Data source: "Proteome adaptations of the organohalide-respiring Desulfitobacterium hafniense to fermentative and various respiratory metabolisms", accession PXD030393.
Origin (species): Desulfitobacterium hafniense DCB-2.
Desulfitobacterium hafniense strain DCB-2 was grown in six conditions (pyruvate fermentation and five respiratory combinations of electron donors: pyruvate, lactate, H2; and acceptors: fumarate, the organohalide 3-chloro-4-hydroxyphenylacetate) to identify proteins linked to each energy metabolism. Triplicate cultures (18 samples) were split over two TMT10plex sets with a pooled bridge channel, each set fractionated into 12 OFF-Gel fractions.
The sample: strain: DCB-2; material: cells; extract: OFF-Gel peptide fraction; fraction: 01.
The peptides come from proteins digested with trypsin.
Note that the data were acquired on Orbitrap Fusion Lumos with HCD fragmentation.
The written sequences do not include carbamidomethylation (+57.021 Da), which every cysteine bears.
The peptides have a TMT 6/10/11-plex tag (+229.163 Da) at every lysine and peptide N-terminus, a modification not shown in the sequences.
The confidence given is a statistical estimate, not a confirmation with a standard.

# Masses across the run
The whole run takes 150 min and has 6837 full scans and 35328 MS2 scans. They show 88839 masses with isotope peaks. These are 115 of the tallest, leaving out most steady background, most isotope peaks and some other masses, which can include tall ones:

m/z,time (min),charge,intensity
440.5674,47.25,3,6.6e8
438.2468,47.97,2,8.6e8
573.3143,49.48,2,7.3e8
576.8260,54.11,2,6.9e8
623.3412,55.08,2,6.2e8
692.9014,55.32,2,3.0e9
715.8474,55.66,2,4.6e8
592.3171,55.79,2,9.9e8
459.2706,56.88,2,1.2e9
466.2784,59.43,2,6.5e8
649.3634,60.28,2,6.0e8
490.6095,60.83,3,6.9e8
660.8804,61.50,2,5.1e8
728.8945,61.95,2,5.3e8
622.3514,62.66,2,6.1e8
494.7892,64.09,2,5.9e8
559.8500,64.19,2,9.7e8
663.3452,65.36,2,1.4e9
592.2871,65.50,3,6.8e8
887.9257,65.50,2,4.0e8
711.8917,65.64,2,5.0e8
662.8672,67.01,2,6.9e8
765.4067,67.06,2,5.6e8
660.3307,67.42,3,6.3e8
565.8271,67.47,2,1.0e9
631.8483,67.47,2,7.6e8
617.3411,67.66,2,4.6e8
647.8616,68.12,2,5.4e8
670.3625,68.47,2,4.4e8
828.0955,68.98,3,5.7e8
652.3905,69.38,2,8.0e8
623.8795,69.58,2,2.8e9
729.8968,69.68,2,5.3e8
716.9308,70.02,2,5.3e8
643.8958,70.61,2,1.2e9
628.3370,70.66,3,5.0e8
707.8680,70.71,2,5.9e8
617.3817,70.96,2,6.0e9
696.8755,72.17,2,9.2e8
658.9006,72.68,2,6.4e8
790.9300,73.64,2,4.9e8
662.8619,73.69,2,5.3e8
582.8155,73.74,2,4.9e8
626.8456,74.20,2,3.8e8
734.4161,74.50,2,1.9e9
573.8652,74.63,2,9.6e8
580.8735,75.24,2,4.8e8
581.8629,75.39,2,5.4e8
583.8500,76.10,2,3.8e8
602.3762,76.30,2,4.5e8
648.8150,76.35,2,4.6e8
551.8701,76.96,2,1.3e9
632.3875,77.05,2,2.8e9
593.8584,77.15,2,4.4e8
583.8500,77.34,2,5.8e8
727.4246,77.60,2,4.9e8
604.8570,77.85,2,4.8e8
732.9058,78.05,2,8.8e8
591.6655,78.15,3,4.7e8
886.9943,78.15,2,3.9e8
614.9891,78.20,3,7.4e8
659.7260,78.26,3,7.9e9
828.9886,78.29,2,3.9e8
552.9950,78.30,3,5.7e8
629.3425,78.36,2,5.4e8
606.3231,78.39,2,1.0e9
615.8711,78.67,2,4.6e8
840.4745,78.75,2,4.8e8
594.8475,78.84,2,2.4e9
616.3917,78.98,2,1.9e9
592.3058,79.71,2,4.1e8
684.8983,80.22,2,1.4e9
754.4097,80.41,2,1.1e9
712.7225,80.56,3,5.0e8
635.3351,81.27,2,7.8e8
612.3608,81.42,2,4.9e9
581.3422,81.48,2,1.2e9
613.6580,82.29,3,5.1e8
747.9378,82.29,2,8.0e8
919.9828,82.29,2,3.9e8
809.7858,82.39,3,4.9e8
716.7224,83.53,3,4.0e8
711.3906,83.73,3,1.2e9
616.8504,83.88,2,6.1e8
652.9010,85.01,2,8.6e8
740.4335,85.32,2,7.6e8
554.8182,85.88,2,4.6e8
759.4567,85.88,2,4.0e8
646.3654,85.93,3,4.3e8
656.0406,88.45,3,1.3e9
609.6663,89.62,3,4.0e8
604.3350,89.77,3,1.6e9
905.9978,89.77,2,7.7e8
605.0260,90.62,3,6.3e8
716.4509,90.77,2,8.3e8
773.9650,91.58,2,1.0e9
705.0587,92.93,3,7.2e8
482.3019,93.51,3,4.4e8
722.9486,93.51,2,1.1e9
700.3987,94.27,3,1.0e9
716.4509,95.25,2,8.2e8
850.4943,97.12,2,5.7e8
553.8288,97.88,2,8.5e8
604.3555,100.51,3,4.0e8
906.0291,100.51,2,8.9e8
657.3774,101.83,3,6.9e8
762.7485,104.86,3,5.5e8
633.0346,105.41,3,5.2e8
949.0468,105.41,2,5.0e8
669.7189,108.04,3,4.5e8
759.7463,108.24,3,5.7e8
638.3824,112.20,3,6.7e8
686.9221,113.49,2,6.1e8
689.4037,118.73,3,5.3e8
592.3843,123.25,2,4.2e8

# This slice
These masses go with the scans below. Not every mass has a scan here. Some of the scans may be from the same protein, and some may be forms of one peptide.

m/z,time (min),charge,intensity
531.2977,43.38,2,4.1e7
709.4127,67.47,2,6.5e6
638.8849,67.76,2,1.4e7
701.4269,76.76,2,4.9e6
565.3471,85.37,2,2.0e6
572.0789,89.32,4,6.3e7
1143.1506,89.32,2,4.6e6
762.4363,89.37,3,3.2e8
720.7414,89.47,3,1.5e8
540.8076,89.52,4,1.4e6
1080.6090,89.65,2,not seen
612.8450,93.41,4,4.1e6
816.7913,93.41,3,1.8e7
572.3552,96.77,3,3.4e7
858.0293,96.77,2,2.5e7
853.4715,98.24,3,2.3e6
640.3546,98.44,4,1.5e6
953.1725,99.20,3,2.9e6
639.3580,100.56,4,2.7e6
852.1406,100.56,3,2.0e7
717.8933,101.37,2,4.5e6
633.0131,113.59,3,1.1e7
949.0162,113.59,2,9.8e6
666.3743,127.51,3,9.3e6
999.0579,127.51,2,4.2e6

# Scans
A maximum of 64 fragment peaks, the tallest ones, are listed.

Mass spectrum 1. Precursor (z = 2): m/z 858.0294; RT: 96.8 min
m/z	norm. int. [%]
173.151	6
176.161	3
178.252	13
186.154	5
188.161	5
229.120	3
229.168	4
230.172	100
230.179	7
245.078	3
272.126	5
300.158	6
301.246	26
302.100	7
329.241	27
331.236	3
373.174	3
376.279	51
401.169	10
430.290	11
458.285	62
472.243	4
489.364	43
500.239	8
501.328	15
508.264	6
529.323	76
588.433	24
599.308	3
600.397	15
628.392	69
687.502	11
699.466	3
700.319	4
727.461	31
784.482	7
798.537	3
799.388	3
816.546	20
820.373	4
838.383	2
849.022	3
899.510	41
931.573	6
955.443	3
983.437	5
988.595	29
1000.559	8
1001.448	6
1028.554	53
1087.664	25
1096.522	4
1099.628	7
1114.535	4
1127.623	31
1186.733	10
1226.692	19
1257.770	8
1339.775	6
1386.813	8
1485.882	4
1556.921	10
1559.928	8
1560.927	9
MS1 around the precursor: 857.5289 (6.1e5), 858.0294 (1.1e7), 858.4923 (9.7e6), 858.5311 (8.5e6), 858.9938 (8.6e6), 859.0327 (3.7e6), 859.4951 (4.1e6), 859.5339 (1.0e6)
Likeliest peptide: VEAVVGDEVVLK (prob. 99%)
Annotation: {"EV internal": 229.120, "intact tag": 230.172, "DE internal": 245.078, "VGD internal": 272.126, "EAV internal": 300.158, "a1": 301.246, "GDE internal": 302.100, "b1": 329.241, "y1": 376.279, "VGDE internal": 401.169, "a2": 430.290, "b2": 458.285, "y2": 489.364, "a3": 501.328, "b3": 529.323, "y3": 588.433, "a4": 600.397, "b4": 628.392, "y4": 687.502, "a5": 699.466, "b5": 727.461, "b6": 784.482, "y5-H2O": 798.537, "y5": 816.546, "p-H2O++": 849.022, "b7": 899.510, "y6": 931.573, "y7": 988.595, "a8": 1000.559, "b8": 1028.554, "y8": 1087.664, "a9": 1099.628, "b9": 1127.623, "y9": 1186.733, "b10": 1226.692, "y10": 1257.770, "b11": 1339.775, "y11": 1386.813}

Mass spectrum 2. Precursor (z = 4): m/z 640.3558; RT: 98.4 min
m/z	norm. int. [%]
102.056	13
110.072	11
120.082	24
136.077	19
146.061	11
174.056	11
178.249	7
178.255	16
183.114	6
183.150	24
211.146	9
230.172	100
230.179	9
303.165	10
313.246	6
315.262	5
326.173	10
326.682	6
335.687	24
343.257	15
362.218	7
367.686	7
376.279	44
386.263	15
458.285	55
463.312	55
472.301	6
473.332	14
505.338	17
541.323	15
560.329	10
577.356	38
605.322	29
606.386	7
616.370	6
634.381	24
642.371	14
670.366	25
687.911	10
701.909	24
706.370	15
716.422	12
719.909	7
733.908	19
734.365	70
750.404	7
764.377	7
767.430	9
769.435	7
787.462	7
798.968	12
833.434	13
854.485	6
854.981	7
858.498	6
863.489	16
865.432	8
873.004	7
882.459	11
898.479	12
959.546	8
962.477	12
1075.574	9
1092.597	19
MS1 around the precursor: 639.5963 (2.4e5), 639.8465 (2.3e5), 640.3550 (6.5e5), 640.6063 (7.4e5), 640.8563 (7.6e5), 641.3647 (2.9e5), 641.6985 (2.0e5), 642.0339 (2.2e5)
Likeliest peptide: LDM(ox)EVEFKPIDW(kyn)NSK (prob. 90%)
Annotation: {"imm. E": 102.056, "imm. F": 120.082, "PI-CO internal": 183.150, "PI internal": 211.146, "intact tag": 230.172, "a1": 315.262, "PID internal": 326.173, "b1": 343.257, "y1": 376.279, "b2": 458.285, "y2": 463.312, "FK internal": 505.338, "b3-CH4SO": 541.323, "y3-NH3": 560.329, "y3": 577.356, "b3": 605.322, "EFK-H2O internal": 616.370, "EFK internal": 634.381, "b4-CH4SO": 670.366, "a4": 706.370, "y8-H2O++": 716.422, "b8++": 733.908, "b4": 734.365, "y4-NH3": 750.404, "y4": 767.430, "b5-CH4SO": 769.435, "y9++": 798.968, "b5": 833.434, "y10-H2O++": 854.485, "y10-NH3++": 854.981, "y10++": 863.489, "y5-NH3": 865.432, "y5": 882.459, "b6-CH4SO": 898.479, "b6": 962.477, "y7-NH3": 1075.574, "y7": 1092.597}

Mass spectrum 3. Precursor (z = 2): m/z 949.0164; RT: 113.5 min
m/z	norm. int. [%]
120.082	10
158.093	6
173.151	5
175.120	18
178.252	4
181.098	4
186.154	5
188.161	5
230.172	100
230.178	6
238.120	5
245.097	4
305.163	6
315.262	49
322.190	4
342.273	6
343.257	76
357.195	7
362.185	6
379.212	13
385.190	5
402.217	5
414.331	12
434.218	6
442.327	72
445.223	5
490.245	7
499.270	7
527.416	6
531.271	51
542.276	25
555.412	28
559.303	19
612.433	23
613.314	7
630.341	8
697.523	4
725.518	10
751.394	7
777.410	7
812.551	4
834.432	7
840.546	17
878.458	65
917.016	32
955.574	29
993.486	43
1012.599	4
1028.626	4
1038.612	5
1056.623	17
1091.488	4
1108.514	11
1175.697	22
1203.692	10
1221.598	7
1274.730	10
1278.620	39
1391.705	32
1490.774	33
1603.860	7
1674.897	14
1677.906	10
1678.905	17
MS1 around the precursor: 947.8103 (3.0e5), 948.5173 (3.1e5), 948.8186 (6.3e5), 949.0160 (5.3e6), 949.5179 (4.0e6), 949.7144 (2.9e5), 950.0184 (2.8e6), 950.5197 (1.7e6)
Likeliest peptide: IVIGLDDTFAPM(ox)GFR (prob. 99%)
Annotation: {"imm. F": 120.082, "y1-NH3": 158.093, "y1": 175.120, "intact tag": 230.172, "y2-NH3": 305.163, "a1": 315.262, "y2": 322.190, "b1": 343.257, "y3-NH3": 362.185, "y3": 379.212, "a2": 414.331, "b2": 442.327, "a3": 527.416, "b3": 555.412, "y5-CH4SO": 559.303, "b4": 612.433, "y6-CH4SO": 630.341, "a5": 697.523, "b5": 725.518, "y7-CH4SO": 777.410, "a6": 812.551, "b6": 840.546, "y8-CH4SO": 878.458, "p-CH4SO++": 917.016, "b7": 955.574, "y9-CH4SO": 993.486, "a8": 1028.626, "b8-H2O": 1038.612, "b8": 1056.623, "y10-CH4SO": 1108.514, "a9": 1175.697, "b9": 1203.692, "y11-CH4SO": 1221.598, "b10": 1274.730, "y12-CH4SO": 1278.620, "y13-CH4SO": 1391.705, "y14-CH4SO": 1490.774}

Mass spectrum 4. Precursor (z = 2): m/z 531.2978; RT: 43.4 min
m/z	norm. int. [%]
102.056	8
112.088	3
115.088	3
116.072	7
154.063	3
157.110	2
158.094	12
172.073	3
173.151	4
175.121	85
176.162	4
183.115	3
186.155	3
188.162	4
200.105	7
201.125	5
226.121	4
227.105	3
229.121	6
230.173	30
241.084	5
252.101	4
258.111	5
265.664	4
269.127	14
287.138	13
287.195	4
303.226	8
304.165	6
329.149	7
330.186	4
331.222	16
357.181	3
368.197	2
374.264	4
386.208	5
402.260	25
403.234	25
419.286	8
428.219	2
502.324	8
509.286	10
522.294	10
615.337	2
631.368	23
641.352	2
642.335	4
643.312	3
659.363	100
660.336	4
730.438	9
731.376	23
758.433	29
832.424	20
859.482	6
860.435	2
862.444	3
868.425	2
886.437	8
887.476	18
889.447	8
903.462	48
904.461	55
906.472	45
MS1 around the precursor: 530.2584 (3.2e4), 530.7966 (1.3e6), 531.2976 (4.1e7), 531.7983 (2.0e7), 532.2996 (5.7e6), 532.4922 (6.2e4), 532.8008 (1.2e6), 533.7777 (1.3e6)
Likeliest peptide: TAQEVER (prob. 75%)
Annotation: {"imm. E": 102.056, "imm. R-NH3": 112.088, "y1-H2O": 157.110, "y1-NH3": 158.094, "y1": 175.121, "AQ internal": 200.105, "EV-CO internal": 201.125, "EV internal": 229.121, "intact tag": 230.173, "QE internal": 258.111, "y2-NH3": 287.138, "a1": 303.226, "y2": 304.165, "AQE internal": 329.149, "b1": 331.222, "QEV internal": 357.181, "a2": 374.264, "y3-NH3": 386.208, "b2": 402.260, "y3": 403.234, "AQEV internal": 428.219, "a3": 502.324, "p-H2O++": 522.294, "a4": 631.368, "b4-H2O": 641.352, "b4-NH3": 642.335, "y5-NH3": 643.312, "b4": 659.363, "y5": 660.336, "a5": 730.438, "y6": 731.376, "b5": 758.433, "a6": 859.482, "b6": 887.476}

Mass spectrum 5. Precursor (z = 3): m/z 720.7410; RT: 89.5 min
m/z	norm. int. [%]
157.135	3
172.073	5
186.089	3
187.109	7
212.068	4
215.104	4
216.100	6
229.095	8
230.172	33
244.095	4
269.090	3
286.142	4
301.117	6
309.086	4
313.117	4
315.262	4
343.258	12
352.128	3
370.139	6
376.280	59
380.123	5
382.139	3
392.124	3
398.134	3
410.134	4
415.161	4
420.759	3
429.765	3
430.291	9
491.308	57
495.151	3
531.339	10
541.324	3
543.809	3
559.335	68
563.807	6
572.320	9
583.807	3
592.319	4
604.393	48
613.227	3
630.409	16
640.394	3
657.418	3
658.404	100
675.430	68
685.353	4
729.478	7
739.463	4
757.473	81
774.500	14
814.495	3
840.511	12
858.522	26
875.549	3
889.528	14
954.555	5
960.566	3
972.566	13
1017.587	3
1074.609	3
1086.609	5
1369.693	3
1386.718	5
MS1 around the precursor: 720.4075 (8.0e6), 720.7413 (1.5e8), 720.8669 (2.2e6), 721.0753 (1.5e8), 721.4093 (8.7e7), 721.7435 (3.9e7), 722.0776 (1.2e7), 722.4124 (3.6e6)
Likeliest peptide: LSEVVTNNGGADVAIDK (prob. 99%)
Annotation: {"NG internal": 172.073, "GGA internal": 186.089, "DV-CO internal": 187.109, "DV internal": 215.104, "TN internal": 216.100, "NN internal": 229.095, "intact tag": 230.172, "GAD internal": 244.095, "ADV internal": 286.142, "GGAD internal": 301.117, "a1": 315.262, "b1": 343.258, "y1": 376.280, "b2": 430.291, "y2": 491.308, "a3": 531.339, "b3-H2O": 541.324, "b3": 559.335, "y3": 604.393, "a4": 630.409, "b4-H2O": 640.394, "y4-H2O": 657.418, "b4": 658.404, "y4": 675.430, "a5": 729.478, "b5-H2O": 739.463, "b5": 757.473, "y5": 774.500, "b6-H2O": 840.511, "b6": 858.522, "y6": 889.528, "b7-H2O": 954.555, "y7": 960.566, "b7": 972.566, "y8": 1017.587, "y9": 1074.609, "b8": 1086.609, "b12-NH3": 1369.693, "b12": 1386.718}

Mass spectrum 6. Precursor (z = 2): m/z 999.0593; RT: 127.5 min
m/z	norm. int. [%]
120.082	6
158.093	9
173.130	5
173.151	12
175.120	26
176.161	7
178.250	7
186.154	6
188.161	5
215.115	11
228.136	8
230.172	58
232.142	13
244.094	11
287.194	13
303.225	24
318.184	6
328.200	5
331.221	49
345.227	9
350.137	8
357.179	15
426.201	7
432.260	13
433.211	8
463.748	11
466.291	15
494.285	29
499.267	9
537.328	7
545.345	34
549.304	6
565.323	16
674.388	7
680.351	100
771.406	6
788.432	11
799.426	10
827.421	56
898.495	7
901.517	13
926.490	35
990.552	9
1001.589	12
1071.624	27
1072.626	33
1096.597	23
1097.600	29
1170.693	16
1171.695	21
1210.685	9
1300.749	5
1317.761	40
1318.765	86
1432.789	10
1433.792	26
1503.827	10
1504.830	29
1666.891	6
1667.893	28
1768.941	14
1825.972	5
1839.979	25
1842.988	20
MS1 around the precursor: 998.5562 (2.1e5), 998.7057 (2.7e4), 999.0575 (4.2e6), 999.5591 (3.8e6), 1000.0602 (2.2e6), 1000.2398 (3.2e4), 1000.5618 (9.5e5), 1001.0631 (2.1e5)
Likeliest peptide: TYADFVAVLNELSIGR (prob. 99%)
Annotation: {"imm. F": 120.082, "y1-NH3": 158.093, "y1": 175.120, "y2-NH3": 215.115, "LN internal": 228.136, "intact tag": 230.172, "y2": 232.142, "NE internal": 244.094, "a1": 303.225, "FVA internal": 318.184, "y3-NH3": 328.200, "b1": 331.221, "y3": 345.227, "YAD internal": 350.137, "LNE internal": 357.179, "y4": 432.260, "ADFV internal": 433.211, "a2": 466.291, "b2": 494.285, "a3": 537.328, "y5": 545.345, "b3": 565.323, "y6": 674.388, "b4": 680.351, "y7-NH3": 771.406, "y7": 788.432, "a5": 799.426, "b5": 827.421, "a6": 898.495, "y8": 901.517, "b6": 926.490, "p-NH3++": 990.552, "y10": 1071.624, "y10 13C": 1072.626, "b8": 1096.597, "b8 13C": 1097.600, "y11": 1170.693, "y11 13C": 1171.695, "y12": 1317.761, "y13": 1432.789, "y14": 1503.827, "y15": 1666.891}

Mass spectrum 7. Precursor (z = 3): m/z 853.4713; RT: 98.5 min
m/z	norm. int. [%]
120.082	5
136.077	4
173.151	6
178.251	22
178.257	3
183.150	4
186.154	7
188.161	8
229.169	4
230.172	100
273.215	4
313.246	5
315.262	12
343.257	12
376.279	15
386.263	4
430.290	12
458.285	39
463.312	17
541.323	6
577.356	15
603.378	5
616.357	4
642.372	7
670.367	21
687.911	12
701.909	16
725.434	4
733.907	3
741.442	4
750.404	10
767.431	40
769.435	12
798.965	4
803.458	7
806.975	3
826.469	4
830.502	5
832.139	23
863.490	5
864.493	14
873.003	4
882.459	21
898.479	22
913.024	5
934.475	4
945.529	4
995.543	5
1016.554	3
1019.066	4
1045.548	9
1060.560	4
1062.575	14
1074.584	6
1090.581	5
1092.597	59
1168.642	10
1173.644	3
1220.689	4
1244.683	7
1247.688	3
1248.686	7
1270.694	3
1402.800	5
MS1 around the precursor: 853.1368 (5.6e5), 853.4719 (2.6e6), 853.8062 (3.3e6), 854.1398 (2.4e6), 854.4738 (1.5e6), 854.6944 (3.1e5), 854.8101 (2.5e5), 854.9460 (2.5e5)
The same neutral mass as scan 2, at another charge and at about the same time. Recurring here: scan 2's y1, y2, y3, y4, y5, y7, y9++ and y10++.
Likeliest peptide: LDM(ox)EVEFKPIDW(kyn)NSK (prob. 90%)
Annotation: {"imm. F": 120.082, "intact tag": 230.172, "a1": 315.262, "b1": 343.257, "y1": 376.279, "a2": 430.290, "b2": 458.285, "y2": 463.312, "b3-CH4SO": 541.323, "y3": 577.356, "b4-CH4SO": 670.367, "y8++": 725.434, "b8++": 733.907, "y4-NH3": 750.404, "y4": 767.431, "b5-CH4SO": 769.435, "y9++": 798.965, "p-CH4SO+++": 832.139, "y10++": 863.490, "y5": 882.459, "b6-CH4SO": 898.479, "y11++": 913.024, "y6": 995.543, "b7-CH4SO": 1045.548, "y7-H2O": 1074.584, "y7": 1092.597}

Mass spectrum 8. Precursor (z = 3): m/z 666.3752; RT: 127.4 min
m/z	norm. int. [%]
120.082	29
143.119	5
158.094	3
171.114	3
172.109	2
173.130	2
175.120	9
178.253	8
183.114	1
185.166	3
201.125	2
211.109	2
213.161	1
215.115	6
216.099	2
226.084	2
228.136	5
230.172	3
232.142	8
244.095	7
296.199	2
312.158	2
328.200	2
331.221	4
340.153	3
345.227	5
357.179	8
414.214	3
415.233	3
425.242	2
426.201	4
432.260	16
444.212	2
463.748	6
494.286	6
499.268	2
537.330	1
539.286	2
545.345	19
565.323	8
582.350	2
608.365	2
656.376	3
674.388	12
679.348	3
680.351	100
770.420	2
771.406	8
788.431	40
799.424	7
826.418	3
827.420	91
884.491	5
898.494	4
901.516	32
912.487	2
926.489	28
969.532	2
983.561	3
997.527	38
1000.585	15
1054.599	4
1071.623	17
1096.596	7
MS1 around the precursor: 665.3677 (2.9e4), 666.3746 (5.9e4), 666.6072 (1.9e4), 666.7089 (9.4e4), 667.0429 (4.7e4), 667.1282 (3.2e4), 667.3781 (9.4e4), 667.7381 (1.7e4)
Same neutral mass as scan 6, at another charge and at about the same time. Shared peaks include that scan's y2, y3, y4, y5, y6, y7, y8 and y10.
Likeliest peptide: TYADFVAVLNELSIGR (prob. 99%)
Annotation: {"imm. F": 120.082, "VA-CO internal": 143.119, "y1-NH3": 158.094, "VA internal": 171.114, "LS-CO internal": 173.130, "y1": 175.120, "LS-H2O internal": 183.114, "VL-CO internal": 185.166, "LS internal": 201.125, "VL internal": 213.161, "y2-NH3": 215.115, "NE-CO internal": 216.099, "NE-H2O internal": 226.084, "LN internal": 228.136, "intact tag": 230.172, "y2": 232.142, "NE internal": 244.095, "y3-NH3": 328.200, "b1": 331.221, "y3": 345.227, "LNE internal": 357.179, "y4-NH3": 415.233, "y4": 432.260, "NELS internal": 444.212, "b2": 494.286, "a3": 537.330, "y5": 545.345, "b3": 565.323, "y6-H2O": 656.376, "y6": 674.388, "b4": 680.351, "y7-H2O": 770.420, "y7-NH3": 771.406, "y7": 788.431, "a5": 799.424, "b5": 827.420, "y8-NH3": 884.491, "a6": 898.494, "y8": 901.516, "b6": 926.489, "a7": 969.532, "y9-NH3": 983.561, "b7": 997.527, "y9": 1000.585, "y10-NH3": 1054.599, "y10": 1071.623, "b8": 1096.596}

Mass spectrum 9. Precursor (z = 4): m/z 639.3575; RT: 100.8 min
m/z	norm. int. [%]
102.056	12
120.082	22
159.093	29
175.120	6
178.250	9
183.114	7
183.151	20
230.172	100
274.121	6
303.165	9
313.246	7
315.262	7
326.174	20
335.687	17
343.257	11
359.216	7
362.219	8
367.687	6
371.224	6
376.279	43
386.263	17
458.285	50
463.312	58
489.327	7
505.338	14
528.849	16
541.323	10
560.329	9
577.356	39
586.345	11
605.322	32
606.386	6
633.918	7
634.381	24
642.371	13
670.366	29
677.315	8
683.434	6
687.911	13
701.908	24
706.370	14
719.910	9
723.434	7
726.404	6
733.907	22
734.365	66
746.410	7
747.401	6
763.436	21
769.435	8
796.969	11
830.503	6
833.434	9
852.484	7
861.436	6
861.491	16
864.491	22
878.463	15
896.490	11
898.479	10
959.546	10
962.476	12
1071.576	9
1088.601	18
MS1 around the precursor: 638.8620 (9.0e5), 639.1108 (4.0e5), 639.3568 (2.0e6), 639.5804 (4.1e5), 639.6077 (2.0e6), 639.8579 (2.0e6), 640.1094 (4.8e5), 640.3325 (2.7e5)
Compared with scan 7, the neutral mass is about 3.99 Da lighter. Recurring here: scan 7's b1, b2, b8++, y1, y2 and y3. Shifted by that mass, divided by the ion's charge: that scan's y4 to 763.436, y5 to 878.463, y7 to 1088.601, y8++ to 723.434, y9++ to 796.969.
Likeliest peptide: LDM(ox)EVEFKPIDWNSK (prob. 99%)
Annotation: {"imm. E": 102.056, "imm. F": 120.082, "imm. W": 159.093, "intact tag": 230.172, "a1": 315.262, "PID internal": 326.174, "b1": 343.257, "y1": 376.279, "b2": 458.285, "y2": 463.312, "FK internal": 505.338, "b3-CH4SO": 541.323, "y3-NH3": 560.329, "y3": 577.356, "b3": 605.322, "EFK internal": 634.381, "b4-CH4SO": 670.366, "KPID internal": 683.434, "a4": 706.370, "y8++": 723.434, "b8++": 733.907, "b4": 734.365, "y4-NH3": 746.410, "y4": 763.436, "b5-CH4SO": 769.435, "y9++": 796.969, "b5": 833.434, "y10-H2O++": 852.484, "y5-NH3": 861.436, "y10++": 861.491, "y5": 878.463, "b11++": 896.490, "b6-CH4SO": 898.479, "b6": 962.476, "y7-NH3": 1071.576, "y7": 1088.601}

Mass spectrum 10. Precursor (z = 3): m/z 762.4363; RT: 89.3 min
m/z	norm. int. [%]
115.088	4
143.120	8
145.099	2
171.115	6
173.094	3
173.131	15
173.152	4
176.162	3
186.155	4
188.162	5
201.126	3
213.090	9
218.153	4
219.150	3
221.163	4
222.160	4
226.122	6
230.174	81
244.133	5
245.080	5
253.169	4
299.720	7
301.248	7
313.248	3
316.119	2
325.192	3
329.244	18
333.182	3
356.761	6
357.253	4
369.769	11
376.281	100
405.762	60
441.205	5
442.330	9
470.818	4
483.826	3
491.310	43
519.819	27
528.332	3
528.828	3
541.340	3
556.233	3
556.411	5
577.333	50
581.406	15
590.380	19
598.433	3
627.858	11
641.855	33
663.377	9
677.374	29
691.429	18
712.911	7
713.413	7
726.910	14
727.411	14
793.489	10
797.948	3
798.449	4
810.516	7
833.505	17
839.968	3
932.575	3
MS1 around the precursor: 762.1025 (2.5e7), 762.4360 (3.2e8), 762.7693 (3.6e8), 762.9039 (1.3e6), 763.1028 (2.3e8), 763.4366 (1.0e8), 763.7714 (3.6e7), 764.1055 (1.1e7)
Likeliest peptide: VIRPDLDDEAVAATVDK (prob. 99%)
Annotation: {"AV-CO internal": 143.120, "AT-CO internal": 145.099, "AV internal": 171.115, "AT internal": 173.094, "TV-CO internal": 173.131, "TV internal": 201.126, "PD internal": 213.090, "AAT-H2O internal": 226.122, "intact tag": 230.174, "AAT internal": 244.133, "DE internal": 245.080, "b3++": 299.720, "a1": 301.248, "DEA internal": 316.119, "b1": 329.244, "y1": 376.281, "b5++": 405.762, "PDLD internal": 441.205, "b2": 442.330, "y2": 491.310, "b7++": 519.819, "PDLDD internal": 556.233, "b8++": 577.333, "b3-NH3": 581.406, "y3": 590.380, "b3": 598.433, "b9++": 641.855, "b10++": 677.374, "y4": 691.429, "b11++": 726.910, "b11++ 13C": 727.411, "b5-NH3": 793.489, "b13++": 797.948, "b13++ 13C": 798.449, "b5": 810.516, "y6": 833.505, "y7": 932.575}

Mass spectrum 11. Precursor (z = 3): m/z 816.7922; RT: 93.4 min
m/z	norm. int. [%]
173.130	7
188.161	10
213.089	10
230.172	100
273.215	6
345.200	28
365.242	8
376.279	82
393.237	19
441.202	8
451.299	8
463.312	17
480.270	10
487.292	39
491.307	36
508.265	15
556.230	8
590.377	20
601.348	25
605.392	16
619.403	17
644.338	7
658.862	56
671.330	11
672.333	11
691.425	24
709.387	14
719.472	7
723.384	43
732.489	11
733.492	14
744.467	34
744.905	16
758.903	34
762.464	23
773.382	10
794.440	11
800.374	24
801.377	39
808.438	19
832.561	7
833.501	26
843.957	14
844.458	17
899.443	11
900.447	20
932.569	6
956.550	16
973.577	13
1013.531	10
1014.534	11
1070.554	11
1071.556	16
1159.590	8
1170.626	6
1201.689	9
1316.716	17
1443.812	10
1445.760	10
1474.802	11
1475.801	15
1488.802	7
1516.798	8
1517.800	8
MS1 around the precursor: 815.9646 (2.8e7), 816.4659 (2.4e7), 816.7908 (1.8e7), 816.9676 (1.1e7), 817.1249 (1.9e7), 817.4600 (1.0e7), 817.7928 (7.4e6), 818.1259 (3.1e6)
Against scan 10, this peptide measures about 163.07 Da heavier. The peaks in common include scan 10's y1, y2, y3, y4, y6 and y7. Shifted by that mass, divided by the ion's charge: scan 10's b2 to 605.392 (b3 here), b5 to 973.577 (b6 here), b5++ to 487.292 (b6++ here), b7++ to 601.348 (b8++ here), b8++ to 658.862 (b9++ here).
Likeliest peptide: YVIRPDLDDEAVAATVDK (prob. 99%)
Annotation: {"PD internal": 213.089, "intact tag": 230.172, "a1": 365.242, "y1": 376.279, "b1": 393.237, "PDLD internal": 441.202, "b6++": 487.292, "y2": 491.307, "PDLDD internal": 556.230, "y3": 590.377, "b8++": 601.348, "b3": 605.392, "b9++": 658.862, "y4": 691.425, "b10++": 723.384, "b4-NH3": 744.467, "b11++": 758.903, "y5": 762.464, "b12++": 808.438, "y6": 833.501, "b13++": 843.957, "b13++ 13C": 844.458, "y7": 932.569, "b6-NH3": 956.550, "b6": 973.577, "b8": 1201.689, "b9": 1316.716, "b10": 1445.760, "y12": 1475.801, "a11": 1488.802, "b11": 1516.798, "b11 13C": 1517.800}

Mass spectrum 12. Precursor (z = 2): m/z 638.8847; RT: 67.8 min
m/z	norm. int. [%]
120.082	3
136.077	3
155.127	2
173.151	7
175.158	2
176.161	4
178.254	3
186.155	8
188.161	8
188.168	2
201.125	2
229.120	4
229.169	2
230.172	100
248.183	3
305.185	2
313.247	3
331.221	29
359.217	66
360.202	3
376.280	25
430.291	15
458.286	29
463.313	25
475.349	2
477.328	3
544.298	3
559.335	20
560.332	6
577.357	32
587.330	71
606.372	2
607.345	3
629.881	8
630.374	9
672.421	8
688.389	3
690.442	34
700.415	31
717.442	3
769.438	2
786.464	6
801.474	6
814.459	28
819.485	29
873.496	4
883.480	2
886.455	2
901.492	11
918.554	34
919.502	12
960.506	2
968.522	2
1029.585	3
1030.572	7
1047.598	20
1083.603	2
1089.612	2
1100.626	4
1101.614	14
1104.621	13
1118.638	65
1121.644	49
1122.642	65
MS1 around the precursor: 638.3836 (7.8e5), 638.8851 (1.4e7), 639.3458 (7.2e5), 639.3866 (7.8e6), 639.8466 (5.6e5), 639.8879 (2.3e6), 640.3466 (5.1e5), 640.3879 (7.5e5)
Likeliest peptide: EVELNSK (prob. 99%)
Annotation: {"VE-CO internal": 201.125, "VE internal": 229.120, "intact tag": 230.172, "a1": 331.221, "b1": 359.217, "y1": 376.280, "a2": 430.291, "b2": 458.286, "y2": 463.313, "a3": 559.335, "y3-NH3": 560.332, "y3": 577.357, "b3": 587.330, "p-H2O++": 629.881, "p-NH3++": 630.374, "a4": 672.421, "y4": 690.442, "b4": 700.415, "a5": 786.464, "y5-H2O": 801.474, "b5": 814.459, "y5": 819.485, "a6": 873.496, "b6-H2O": 883.480, "b6": 901.492, "y6": 918.554}

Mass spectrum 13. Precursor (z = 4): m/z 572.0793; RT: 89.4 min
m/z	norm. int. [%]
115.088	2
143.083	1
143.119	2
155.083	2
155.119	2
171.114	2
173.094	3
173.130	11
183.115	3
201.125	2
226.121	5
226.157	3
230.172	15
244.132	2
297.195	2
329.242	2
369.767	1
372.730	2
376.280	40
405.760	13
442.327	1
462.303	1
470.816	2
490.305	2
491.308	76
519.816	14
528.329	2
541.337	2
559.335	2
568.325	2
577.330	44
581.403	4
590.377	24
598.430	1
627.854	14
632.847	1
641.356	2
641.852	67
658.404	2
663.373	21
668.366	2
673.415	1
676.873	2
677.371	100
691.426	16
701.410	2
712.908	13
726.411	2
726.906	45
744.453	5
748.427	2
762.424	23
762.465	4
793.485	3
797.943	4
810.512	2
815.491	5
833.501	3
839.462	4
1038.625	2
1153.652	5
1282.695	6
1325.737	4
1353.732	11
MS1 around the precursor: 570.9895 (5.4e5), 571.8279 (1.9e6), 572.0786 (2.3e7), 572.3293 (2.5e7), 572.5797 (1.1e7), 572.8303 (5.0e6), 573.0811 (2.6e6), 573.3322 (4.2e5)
The same neutral mass as scan 10, in a different charge state and at about the same time. Shared peaks include scan 10's b10++, b11++, b13++, y1, y2, y3, y4 and y6.
Likeliest peptide: VIRPDLDDEAVAATVDK (prob. 99%)
Annotation: {"AA-CO internal": 115.088, "AA internal": 143.083, "AV-CO internal": 143.119, "AT-H2O internal": 155.083, "AV internal": 171.114, "AT internal": 173.094, "TV-CO internal": 173.130, "TV-H2O internal": 183.115, "TV internal": 201.125, "AAT-H2O internal": 226.121, "intact tag": 230.172, "AAT internal": 244.132, "b1": 329.242, "y5-H2O++": 372.730, "y1": 376.280, "b5++": 405.760, "b2": 442.327, "b6++": 462.303, "y2": 491.308, "b7++": 519.816, "b8-H2O++": 568.325, "b8++": 577.330, "b3-NH3": 581.403, "y3": 590.377, "b3": 598.430, "b9-H2O++": 632.847, "b9++": 641.852, "b10-H2O++": 668.366, "y4-H2O": 673.415, "b10++": 677.371, "y4": 691.426, "b11++": 726.906, "y5-H2O": 744.453, "b12++": 762.424, "y5": 762.465, "b5-NH3": 793.485, "b13++": 797.943, "b5": 810.512, "y6-H2O": 815.491, "y6": 833.501, "b14-H2O++": 839.462, "b7": 1038.625, "b8": 1153.652, "b9": 1282.695, "a10": 1325.737, "b10": 1353.732}

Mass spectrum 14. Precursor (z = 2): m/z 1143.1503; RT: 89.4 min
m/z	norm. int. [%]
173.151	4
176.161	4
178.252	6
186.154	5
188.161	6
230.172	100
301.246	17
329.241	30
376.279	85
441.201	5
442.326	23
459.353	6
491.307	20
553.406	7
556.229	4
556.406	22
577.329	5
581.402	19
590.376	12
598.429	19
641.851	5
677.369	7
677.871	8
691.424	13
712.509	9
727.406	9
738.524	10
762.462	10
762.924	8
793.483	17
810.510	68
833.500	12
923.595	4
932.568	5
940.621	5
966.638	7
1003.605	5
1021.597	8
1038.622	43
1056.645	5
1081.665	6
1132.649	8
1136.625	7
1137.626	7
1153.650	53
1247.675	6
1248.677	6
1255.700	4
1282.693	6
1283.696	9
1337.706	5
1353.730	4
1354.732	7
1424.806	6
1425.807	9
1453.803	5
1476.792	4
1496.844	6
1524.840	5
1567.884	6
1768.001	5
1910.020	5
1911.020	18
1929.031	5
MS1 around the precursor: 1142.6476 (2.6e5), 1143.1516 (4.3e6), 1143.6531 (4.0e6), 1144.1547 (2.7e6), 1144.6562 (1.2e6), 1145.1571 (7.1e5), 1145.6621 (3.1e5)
The same neutral mass as scan 10, at another charge and at about the same time. The peaks in common include scan 10's b9++, b10++, y1, y2, y3, y4, y6 and y7.
Likeliest peptide: VIRPDLDDEAVAATVDK (prob. 99%)
Annotation: {"intact tag": 230.172, "a1": 301.246, "b1": 329.241, "y1": 376.279, "PDLD internal": 441.201, "b2": 442.326, "y2": 491.307, "PDLDD internal": 556.229, "b8++": 577.329, "b3-NH3": 581.402, "y3": 590.376, "b3": 598.429, "b9++": 641.851, "b10++": 677.369, "b10++ 13C": 677.871, "y4": 691.424, "y5": 762.462, "b5-NH3": 793.483, "b5": 810.510, "y6": 833.500, "b6": 923.595, "y7": 932.568, "y8": 1003.605, "b7-NH3": 1021.597, "b7": 1038.622, "y9": 1132.649, "b8-NH3": 1136.625, "b8-NH3 13C": 1137.626, "b8": 1153.650, "y10": 1247.675, "y10 13C": 1248.677, "b9": 1282.693, "b9 13C": 1283.696, "b10": 1353.730, "b10 13C": 1354.732, "b16": 1910.020}

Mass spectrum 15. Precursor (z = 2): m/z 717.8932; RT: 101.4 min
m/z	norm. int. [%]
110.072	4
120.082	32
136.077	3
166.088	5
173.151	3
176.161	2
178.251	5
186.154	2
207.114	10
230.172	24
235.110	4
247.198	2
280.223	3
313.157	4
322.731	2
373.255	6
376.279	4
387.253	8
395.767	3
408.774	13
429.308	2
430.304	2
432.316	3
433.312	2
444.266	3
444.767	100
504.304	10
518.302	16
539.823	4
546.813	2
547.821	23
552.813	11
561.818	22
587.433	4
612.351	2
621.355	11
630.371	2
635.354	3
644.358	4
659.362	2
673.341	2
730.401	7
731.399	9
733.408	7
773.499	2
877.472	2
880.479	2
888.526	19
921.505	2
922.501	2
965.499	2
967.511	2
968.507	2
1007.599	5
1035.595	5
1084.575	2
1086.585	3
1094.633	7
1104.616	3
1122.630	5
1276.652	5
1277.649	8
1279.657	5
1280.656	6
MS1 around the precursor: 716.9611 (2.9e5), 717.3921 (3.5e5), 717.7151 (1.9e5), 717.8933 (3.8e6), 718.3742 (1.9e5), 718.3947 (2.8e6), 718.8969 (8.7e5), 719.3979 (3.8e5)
Likeliest peptide: KGEDFSFF (prob. 99%)
Annotation: {"imm. F": 120.082, "y1": 166.088, "FS-CO internal": 207.114, "intact tag": 230.172, "FS internal": 235.110, "y2": 313.157, "b4++": 444.767, "b5++": 518.302, "b6-H2O++": 552.813, "b6++": 561.818, "b1": 587.433, "b7++": 635.354, "b3": 773.499, "b4": 888.526, "a5": 1007.599, "b5": 1035.595, "a6": 1094.633, "b6-H2O": 1104.616, "b6": 1122.630}

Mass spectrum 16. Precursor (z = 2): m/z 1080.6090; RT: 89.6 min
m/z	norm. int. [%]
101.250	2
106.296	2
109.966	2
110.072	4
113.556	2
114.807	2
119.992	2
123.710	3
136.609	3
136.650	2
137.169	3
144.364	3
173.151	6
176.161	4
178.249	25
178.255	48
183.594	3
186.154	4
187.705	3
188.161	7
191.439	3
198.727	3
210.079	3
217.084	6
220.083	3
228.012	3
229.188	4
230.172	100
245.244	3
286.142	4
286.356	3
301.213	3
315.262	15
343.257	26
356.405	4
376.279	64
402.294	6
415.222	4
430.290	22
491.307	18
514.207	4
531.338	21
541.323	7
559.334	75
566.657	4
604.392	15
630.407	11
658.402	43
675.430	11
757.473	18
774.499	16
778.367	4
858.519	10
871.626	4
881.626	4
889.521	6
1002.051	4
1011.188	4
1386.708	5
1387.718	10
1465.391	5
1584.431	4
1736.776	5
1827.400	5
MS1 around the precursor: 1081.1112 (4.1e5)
The same neutral mass as scan 5, at another charge and at about the same time. Recurring here: that scan's b6, b12, y1, y2, y3, y4, y5 and y6.
Likeliest peptide: LSEVVTNNGGADVAIDK (prob. 99%)
Annotation: {"SE internal": 217.084, "intact tag": 230.172, "ADV internal": 286.142, "a1": 315.262, "b1": 343.257, "y1": 376.279, "a2": 402.294, "SEVV internal": 415.222, "b2": 430.290, "y2": 491.307, "a3": 531.338, "b3-H2O": 541.323, "b3": 559.334, "y3": 604.392, "a4": 630.407, "b4": 658.402, "y4": 675.430, "b5": 757.473, "y5": 774.499, "b6": 858.519, "y6": 889.521, "b12": 1386.708}

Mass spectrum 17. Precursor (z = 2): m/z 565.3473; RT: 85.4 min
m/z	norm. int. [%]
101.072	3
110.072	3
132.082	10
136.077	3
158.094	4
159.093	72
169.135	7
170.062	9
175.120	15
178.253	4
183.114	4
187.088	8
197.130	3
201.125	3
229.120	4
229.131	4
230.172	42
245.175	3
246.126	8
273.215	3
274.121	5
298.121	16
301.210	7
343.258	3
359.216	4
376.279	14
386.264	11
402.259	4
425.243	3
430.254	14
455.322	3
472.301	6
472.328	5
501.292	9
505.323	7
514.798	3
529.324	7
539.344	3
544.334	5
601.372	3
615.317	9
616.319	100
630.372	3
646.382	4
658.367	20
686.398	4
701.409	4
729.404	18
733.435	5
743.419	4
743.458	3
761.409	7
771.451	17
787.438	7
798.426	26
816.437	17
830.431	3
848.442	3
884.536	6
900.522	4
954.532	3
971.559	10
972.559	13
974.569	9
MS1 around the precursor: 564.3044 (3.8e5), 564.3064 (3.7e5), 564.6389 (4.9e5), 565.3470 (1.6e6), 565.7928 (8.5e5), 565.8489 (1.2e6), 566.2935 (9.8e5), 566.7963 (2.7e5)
Likeliest peptide: LGEELLAR (prob. 90%)
Annotation: {"y1-NH3": 158.094, "y1": 175.120, "y2-NH3": 229.131, "intact tag": 230.172, "b1": 343.258, "y4": 472.328, "b3": 529.324, "y5": 601.372, "a4": 630.372, "b4": 658.367, "a5": 743.458, "b5": 771.451, "y7": 787.438, "b6": 884.536}

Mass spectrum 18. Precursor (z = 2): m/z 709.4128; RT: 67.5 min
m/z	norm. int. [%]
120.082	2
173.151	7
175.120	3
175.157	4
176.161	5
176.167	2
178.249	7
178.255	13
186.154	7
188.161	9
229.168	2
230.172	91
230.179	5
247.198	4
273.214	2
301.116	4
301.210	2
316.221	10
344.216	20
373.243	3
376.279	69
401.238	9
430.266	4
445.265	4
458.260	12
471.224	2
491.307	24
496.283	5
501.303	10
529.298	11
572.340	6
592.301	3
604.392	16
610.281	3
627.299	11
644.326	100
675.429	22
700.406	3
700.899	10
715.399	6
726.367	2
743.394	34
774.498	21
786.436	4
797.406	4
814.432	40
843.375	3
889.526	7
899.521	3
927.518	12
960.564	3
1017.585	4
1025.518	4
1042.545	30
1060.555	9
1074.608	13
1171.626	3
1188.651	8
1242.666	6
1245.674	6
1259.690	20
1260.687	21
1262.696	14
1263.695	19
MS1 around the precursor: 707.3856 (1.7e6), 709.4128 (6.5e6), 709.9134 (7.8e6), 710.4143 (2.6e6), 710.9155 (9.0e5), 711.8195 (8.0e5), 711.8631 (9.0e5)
Relative to scan 5, this peptide measures about 742.39 Da lighter. Recurring here: that scan's y2, y3, y4, y5, y6, y7, y8 and y9. Moved by the same mass: scan 5's b8 to 344.216 (b1 here), b12 to 644.326 (b5 here).
Likeliest peptide: NGGADVAIDK (prob. 99%)
Annotation: {"intact tag": 230.172, "GGAD internal": 301.116, "a1": 316.221, "b1": 344.216, "a2": 373.243, "y1": 376.279, "b2": 401.238, "a3": 430.266, "y6++": 445.265, "b3": 458.260, "y2": 491.307, "a4": 501.303, "b4": 529.298, "y3": 604.392, "b5-NH3": 627.299, "b5": 644.326, "y4": 675.429, "p-H2O++": 700.406, "p-NH3++": 700.899, "a6": 715.399, "b6-NH3": 726.367, "b6": 743.394, "y5": 774.498, "a7": 786.436, "b7-NH3": 797.406, "b7": 814.432, "y6": 889.526, "a8": 899.521, "b8": 927.518, "y7": 960.564, "y8": 1017.585, "b9-NH3": 1025.518, "b9": 1042.545, "y9": 1074.608}

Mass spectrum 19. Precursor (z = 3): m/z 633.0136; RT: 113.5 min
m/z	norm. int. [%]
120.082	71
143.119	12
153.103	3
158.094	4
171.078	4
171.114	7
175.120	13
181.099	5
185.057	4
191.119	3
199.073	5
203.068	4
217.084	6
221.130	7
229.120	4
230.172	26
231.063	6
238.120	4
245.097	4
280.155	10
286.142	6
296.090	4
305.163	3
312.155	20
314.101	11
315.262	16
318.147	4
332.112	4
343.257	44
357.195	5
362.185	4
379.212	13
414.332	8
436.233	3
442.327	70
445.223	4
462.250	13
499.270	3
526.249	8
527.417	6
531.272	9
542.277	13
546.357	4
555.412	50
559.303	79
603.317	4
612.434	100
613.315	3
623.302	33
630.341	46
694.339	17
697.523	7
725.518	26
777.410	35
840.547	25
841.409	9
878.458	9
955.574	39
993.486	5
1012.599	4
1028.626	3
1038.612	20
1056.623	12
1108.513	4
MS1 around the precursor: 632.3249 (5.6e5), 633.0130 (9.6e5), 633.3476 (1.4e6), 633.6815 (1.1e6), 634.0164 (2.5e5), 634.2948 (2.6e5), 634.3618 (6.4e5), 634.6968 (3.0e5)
Same neutral mass as scan 3, in a different charge state and at about the same time. Shared peaks include scan 3's b3, b4, b5, b6, b7, b8, y1 and y3.
Likeliest peptide: IVIGLDDTFAPM(ox)GFR (prob. 99%)
Annotation: {"imm. F": 120.082, "IG-CO internal": 143.119, "y1-NH3": 158.094, "IG internal": 171.114, "y1": 175.120, "DT-H2O internal": 199.073, "DD-CO internal": 203.068, "DT internal": 217.084, "LD internal": 229.120, "intact tag": 230.172, "DD internal": 231.063, "PM(ox) internal": 245.097, "y5-CH4SO++": 280.155, "GLD internal": 286.142, "y2-NH3": 305.163, "y5++": 312.155, "DDT-H2O internal": 314.101, "a1": 315.262, "DDT internal": 332.112, "b1": 343.257, "y3-NH3": 362.185, "y3": 379.212, "a2": 414.332, "b2": 442.327, "y4-CH4SO": 462.250, "y4": 526.249, "a3": 527.417, "b3": 555.412, "y5-CH4SO": 559.303, "b4": 612.434, "y5": 623.302, "y6-CH4SO": 630.341, "y6": 694.339, "a5": 697.523, "b5": 725.518, "y7-CH4SO": 777.410, "b6": 840.547, "y7": 841.409, "y8-CH4SO": 878.458, "b7": 955.574, "y9-CH4SO": 993.486, "a8": 1028.626, "b8-H2O": 1038.612, "b8": 1056.623, "y10-CH4SO": 1108.513}

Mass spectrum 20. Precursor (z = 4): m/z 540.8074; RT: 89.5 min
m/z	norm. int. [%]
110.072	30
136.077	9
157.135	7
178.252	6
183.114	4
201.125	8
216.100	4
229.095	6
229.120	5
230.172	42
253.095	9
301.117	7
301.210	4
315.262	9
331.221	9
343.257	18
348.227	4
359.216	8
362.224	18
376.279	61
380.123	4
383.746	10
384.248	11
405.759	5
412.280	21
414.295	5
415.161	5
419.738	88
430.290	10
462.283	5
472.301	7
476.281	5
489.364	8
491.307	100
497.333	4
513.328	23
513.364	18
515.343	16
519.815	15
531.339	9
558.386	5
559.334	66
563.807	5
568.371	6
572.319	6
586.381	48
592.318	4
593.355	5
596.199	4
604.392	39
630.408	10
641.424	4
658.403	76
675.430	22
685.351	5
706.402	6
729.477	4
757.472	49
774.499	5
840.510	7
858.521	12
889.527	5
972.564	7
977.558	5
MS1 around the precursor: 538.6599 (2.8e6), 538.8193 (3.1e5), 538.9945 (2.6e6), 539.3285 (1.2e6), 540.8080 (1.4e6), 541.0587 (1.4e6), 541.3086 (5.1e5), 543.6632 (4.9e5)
The same neutral mass as scan 5, at another charge and at about the same time. Shared peaks include that scan's b6, b7, y1, y2, y3, y4, y5 and y6.
Likeliest peptide: LSEVVTNNGGADVAIDK (prob. 99%)
Annotation: {"VT-H2O internal": 183.114, "VT internal": 201.125, "TN internal": 216.100, "NN internal": 229.095, "EV internal": 229.120, "intact tag": 230.172, "GGAD internal": 301.117, "a1": 315.262, "b1": 343.257, "y1": 376.279, "b2-H2O": 412.280, "b2": 430.290, "y2": 491.307, "a3": 531.339, "b3": 559.334, "y3-H2O": 586.381, "y3": 604.392, "a4": 630.408, "b4": 658.403, "y4": 675.430, "a5": 729.477, "b5": 757.472, "y5": 774.499, "b6-H2O": 840.510, "b6": 858.521, "y6": 889.527, "b7": 972.564}

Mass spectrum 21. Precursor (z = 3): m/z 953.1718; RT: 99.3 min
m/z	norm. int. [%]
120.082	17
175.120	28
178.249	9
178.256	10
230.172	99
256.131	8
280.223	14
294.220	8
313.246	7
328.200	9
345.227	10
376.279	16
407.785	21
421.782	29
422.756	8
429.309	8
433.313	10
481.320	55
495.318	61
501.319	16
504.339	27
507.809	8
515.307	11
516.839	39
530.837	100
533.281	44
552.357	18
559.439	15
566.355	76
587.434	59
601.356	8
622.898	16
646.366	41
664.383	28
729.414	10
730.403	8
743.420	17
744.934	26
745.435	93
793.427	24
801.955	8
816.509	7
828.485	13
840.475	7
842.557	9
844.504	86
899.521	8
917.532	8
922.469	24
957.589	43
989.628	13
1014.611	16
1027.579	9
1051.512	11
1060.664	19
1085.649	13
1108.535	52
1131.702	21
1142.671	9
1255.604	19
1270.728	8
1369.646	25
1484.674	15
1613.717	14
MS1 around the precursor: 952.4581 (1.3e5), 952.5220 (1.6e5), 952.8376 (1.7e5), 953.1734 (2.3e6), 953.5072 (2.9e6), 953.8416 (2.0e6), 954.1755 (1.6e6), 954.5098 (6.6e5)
Likeliest peptide: KPGTFAAIEDNFGEEEYGVGLR (prob. 99%)
Annotation: {"imm. F": 120.082, "y1": 175.120, "intact tag": 230.172, "PGT internal": 256.131, "b1++": 294.220, "y3-NH3": 328.200, "y3": 345.227, "b4++": 421.782, "b5++": 495.318, "y5": 501.319, "b6++": 530.837, "a1": 559.439, "b7++": 566.355, "b1": 587.434, "b8++": 622.898, "y6": 664.383, "b10++": 744.934, "y7": 793.427, "b11++": 801.955, "b4": 842.557, "y8": 922.469, "b5": 989.628, "y9": 1051.512, "b6": 1060.664, "y10": 1108.535, "b7": 1131.702, "y11": 1255.604, "y12": 1369.646, "y13": 1484.674, "y14": 1613.717}

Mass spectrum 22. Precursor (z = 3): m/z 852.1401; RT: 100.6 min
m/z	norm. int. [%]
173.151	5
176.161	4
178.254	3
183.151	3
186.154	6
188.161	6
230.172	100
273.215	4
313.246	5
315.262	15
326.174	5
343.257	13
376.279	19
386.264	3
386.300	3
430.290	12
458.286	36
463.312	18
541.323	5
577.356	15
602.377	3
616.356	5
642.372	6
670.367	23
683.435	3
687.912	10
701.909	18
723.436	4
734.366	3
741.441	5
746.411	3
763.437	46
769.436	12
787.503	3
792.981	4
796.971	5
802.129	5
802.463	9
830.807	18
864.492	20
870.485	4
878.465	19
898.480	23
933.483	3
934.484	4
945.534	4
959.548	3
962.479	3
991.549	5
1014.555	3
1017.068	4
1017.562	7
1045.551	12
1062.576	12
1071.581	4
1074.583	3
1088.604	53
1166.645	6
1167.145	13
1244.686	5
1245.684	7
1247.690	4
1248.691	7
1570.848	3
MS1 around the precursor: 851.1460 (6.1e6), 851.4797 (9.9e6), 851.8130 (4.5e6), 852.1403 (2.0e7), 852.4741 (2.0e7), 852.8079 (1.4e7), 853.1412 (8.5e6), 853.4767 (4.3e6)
The same neutral mass as scan 9, in a different charge state and at about the same time. Recurring here: that scan's y1, y2, y3, y4, y5, y7, y8++ and y9++.
Likeliest peptide: LDM(ox)EVEFKPIDWNSK (prob. 99%)
Annotation: {"intact tag": 230.172, "a1": 315.262, "PID internal": 326.174, "b1": 343.257, "y1": 376.279, "a2": 430.290, "b2": 458.286, "y2": 463.312, "b3-CH4SO": 541.323, "y3": 577.356, "b4-CH4SO": 670.367, "KPID internal": 683.435, "y8++": 723.436, "b4": 734.366, "y4-NH3": 746.411, "y4": 763.437, "b5-CH4SO": 769.436, "y9++": 796.971, "p-CH4SO+++": 830.807, "y5": 878.465, "b6-CH4SO": 898.480, "a6": 934.484, "b6": 962.479, "y6": 991.549, "b7-CH4SO": 1045.551, "y7-NH3": 1071.581, "y7": 1088.604}

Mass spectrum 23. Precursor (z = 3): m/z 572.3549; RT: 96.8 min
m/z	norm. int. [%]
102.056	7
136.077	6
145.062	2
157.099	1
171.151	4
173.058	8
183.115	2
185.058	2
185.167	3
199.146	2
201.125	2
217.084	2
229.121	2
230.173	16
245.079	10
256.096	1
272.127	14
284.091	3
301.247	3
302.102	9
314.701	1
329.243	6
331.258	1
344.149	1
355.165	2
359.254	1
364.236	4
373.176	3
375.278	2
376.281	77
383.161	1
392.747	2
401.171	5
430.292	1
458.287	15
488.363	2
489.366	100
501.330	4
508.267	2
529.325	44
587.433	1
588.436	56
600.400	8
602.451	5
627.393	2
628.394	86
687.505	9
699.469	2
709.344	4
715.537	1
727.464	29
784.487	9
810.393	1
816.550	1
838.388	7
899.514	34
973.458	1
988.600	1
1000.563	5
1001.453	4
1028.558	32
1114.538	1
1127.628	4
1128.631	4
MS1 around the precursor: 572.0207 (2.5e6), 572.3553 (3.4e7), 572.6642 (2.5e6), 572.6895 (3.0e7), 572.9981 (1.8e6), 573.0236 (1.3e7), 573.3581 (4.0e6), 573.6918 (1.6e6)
The same neutral mass as scan 1, in a different charge state and at about the same time. Shared peaks include scan 1's b8, b9, y1, y2, y3, y4, y5 and y7.
Likeliest peptide: VEAVVGDEVVLK (prob. 99%)
Annotation: {"imm. E": 102.056, "GD-CO internal": 145.062, "VG internal": 157.099, "VV-CO internal": 171.151, "GD internal": 173.058, "VV internal": 199.146, "EV-CO internal": 201.125, "DE-CO internal": 217.084, "EV internal": 229.121, "intact tag": 230.173, "DE internal": 245.079, "VGD internal": 272.127, "GDE-H2O internal": 284.091, "a1": 301.247, "GDE internal": 302.102, "b1": 329.243, "DEV internal": 344.149, "y1-NH3": 359.254, "y1": 376.281, "VGDE internal": 401.171, "a2": 430.292, "b2": 458.287, "y2": 489.366, "a3": 501.330, "b3": 529.325, "y3": 588.436, "a4": 600.400, "b4": 628.394, "y4": 687.505, "a5": 699.469, "b5": 727.464, "b6": 784.487, "y5": 816.550, "b7": 899.514, "y7": 988.600, "a8": 1000.563, "b8": 1028.558, "b9": 1127.628, "b9 13C": 1128.631}

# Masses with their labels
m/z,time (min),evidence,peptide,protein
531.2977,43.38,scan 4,TAQEVER (uncertain),"rpsF, if the peptide is right"
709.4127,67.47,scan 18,NGGADVAIDK,rpsF
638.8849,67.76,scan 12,EVELNSK,Extracellular solute-binding protein family 3 (B8FWQ3)
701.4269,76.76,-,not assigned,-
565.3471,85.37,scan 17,LGEELLAR,Radical SAM domain protein (B8G0H7)
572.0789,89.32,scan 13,VIRPDLDDEAVAATVDK,rpsF
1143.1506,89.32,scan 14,VIRPDLDDEAVAATVDK,rpsF
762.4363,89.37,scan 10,VIRPDLDDEAVAATVDK,rpsF
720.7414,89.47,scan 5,LSEVVTNNGGADVAIDK,rpsF
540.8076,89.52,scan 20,LSEVVTNNGGADVAIDK,rpsF
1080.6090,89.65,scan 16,LSEVVTNNGGADVAIDK,rpsF
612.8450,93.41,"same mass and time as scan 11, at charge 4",YVIRPDLDDEAVAATVDK,rpsF
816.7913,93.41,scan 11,YVIRPDLDDEAVAATVDK,rpsF
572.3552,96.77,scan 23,VEAVVGDEVVLK,Extracellular solute-binding protein family 3 (B8FWQ3)
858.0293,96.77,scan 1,VEAVVGDEVVLK,Extracellular solute-binding protein family 3 (B8FWQ3)
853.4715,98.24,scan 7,LDM(ox)EVEFKPIDW(kyn)NSK,Extracellular solute-binding protein family 3 (B8FWQ3)
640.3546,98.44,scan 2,LDM(ox)EVEFKPIDW(kyn)NSK,Extracellular solute-binding protein family 3 (B8FWQ3)
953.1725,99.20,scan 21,KPGTFAAIEDNFGEEEYGVGLR,Extracellular solute-binding protein family 3 (B8FWQ3)
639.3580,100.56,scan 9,LDM(ox)EVEFKPIDWNSK,Extracellular solute-binding protein family 3 (B8FWQ3)
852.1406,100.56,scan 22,LDM(ox)EVEFKPIDWNSK,Extracellular solute-binding protein family 3 (B8FWQ3)
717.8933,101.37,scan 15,KGEDFSFF,Radical SAM domain protein (B8G0H7)
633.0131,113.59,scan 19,IVIGLDDTFAPM(ox)GFR,Extracellular solute-binding protein family 3 (B8FWQ3)
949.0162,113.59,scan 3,IVIGLDDTFAPM(ox)GFR,Extracellular solute-binding protein family 3 (B8FWQ3)
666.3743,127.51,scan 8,TYADFVAVLNELSIGR,Extracellular solute-binding protein family 3 (B8FWQ3)
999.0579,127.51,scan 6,TYADFVAVLNELSIGR,Extracellular solute-binding protein family 3 (B8FWQ3)

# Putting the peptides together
- Scans 1, 2, 3, 6, 7, 8, 9, 12, 19, 21, 22 and 23: 6 peptides of Extracellular solute-binding protein family 3 (Dhaf_4550, B8FWQ3). These scans cover residues 49-63, 84-105, 183-210 and 216-237 of its 274 residues.
- Scans 5, 10, 11, 13, 14, 16, 18 and 20: 4 peptides of Small ribosomal subunit protein bS6 (rpsF, B8G0J4). These scans cover residues 8-42 of its 95 residues. Scan 4 may belong here too.
- Scans 15 and 17: 2 peptides of Radical SAM domain protein (Dhaf_4919, B8G0H7). These scans cover residues 332-339 and 342-349 of its 476 residues.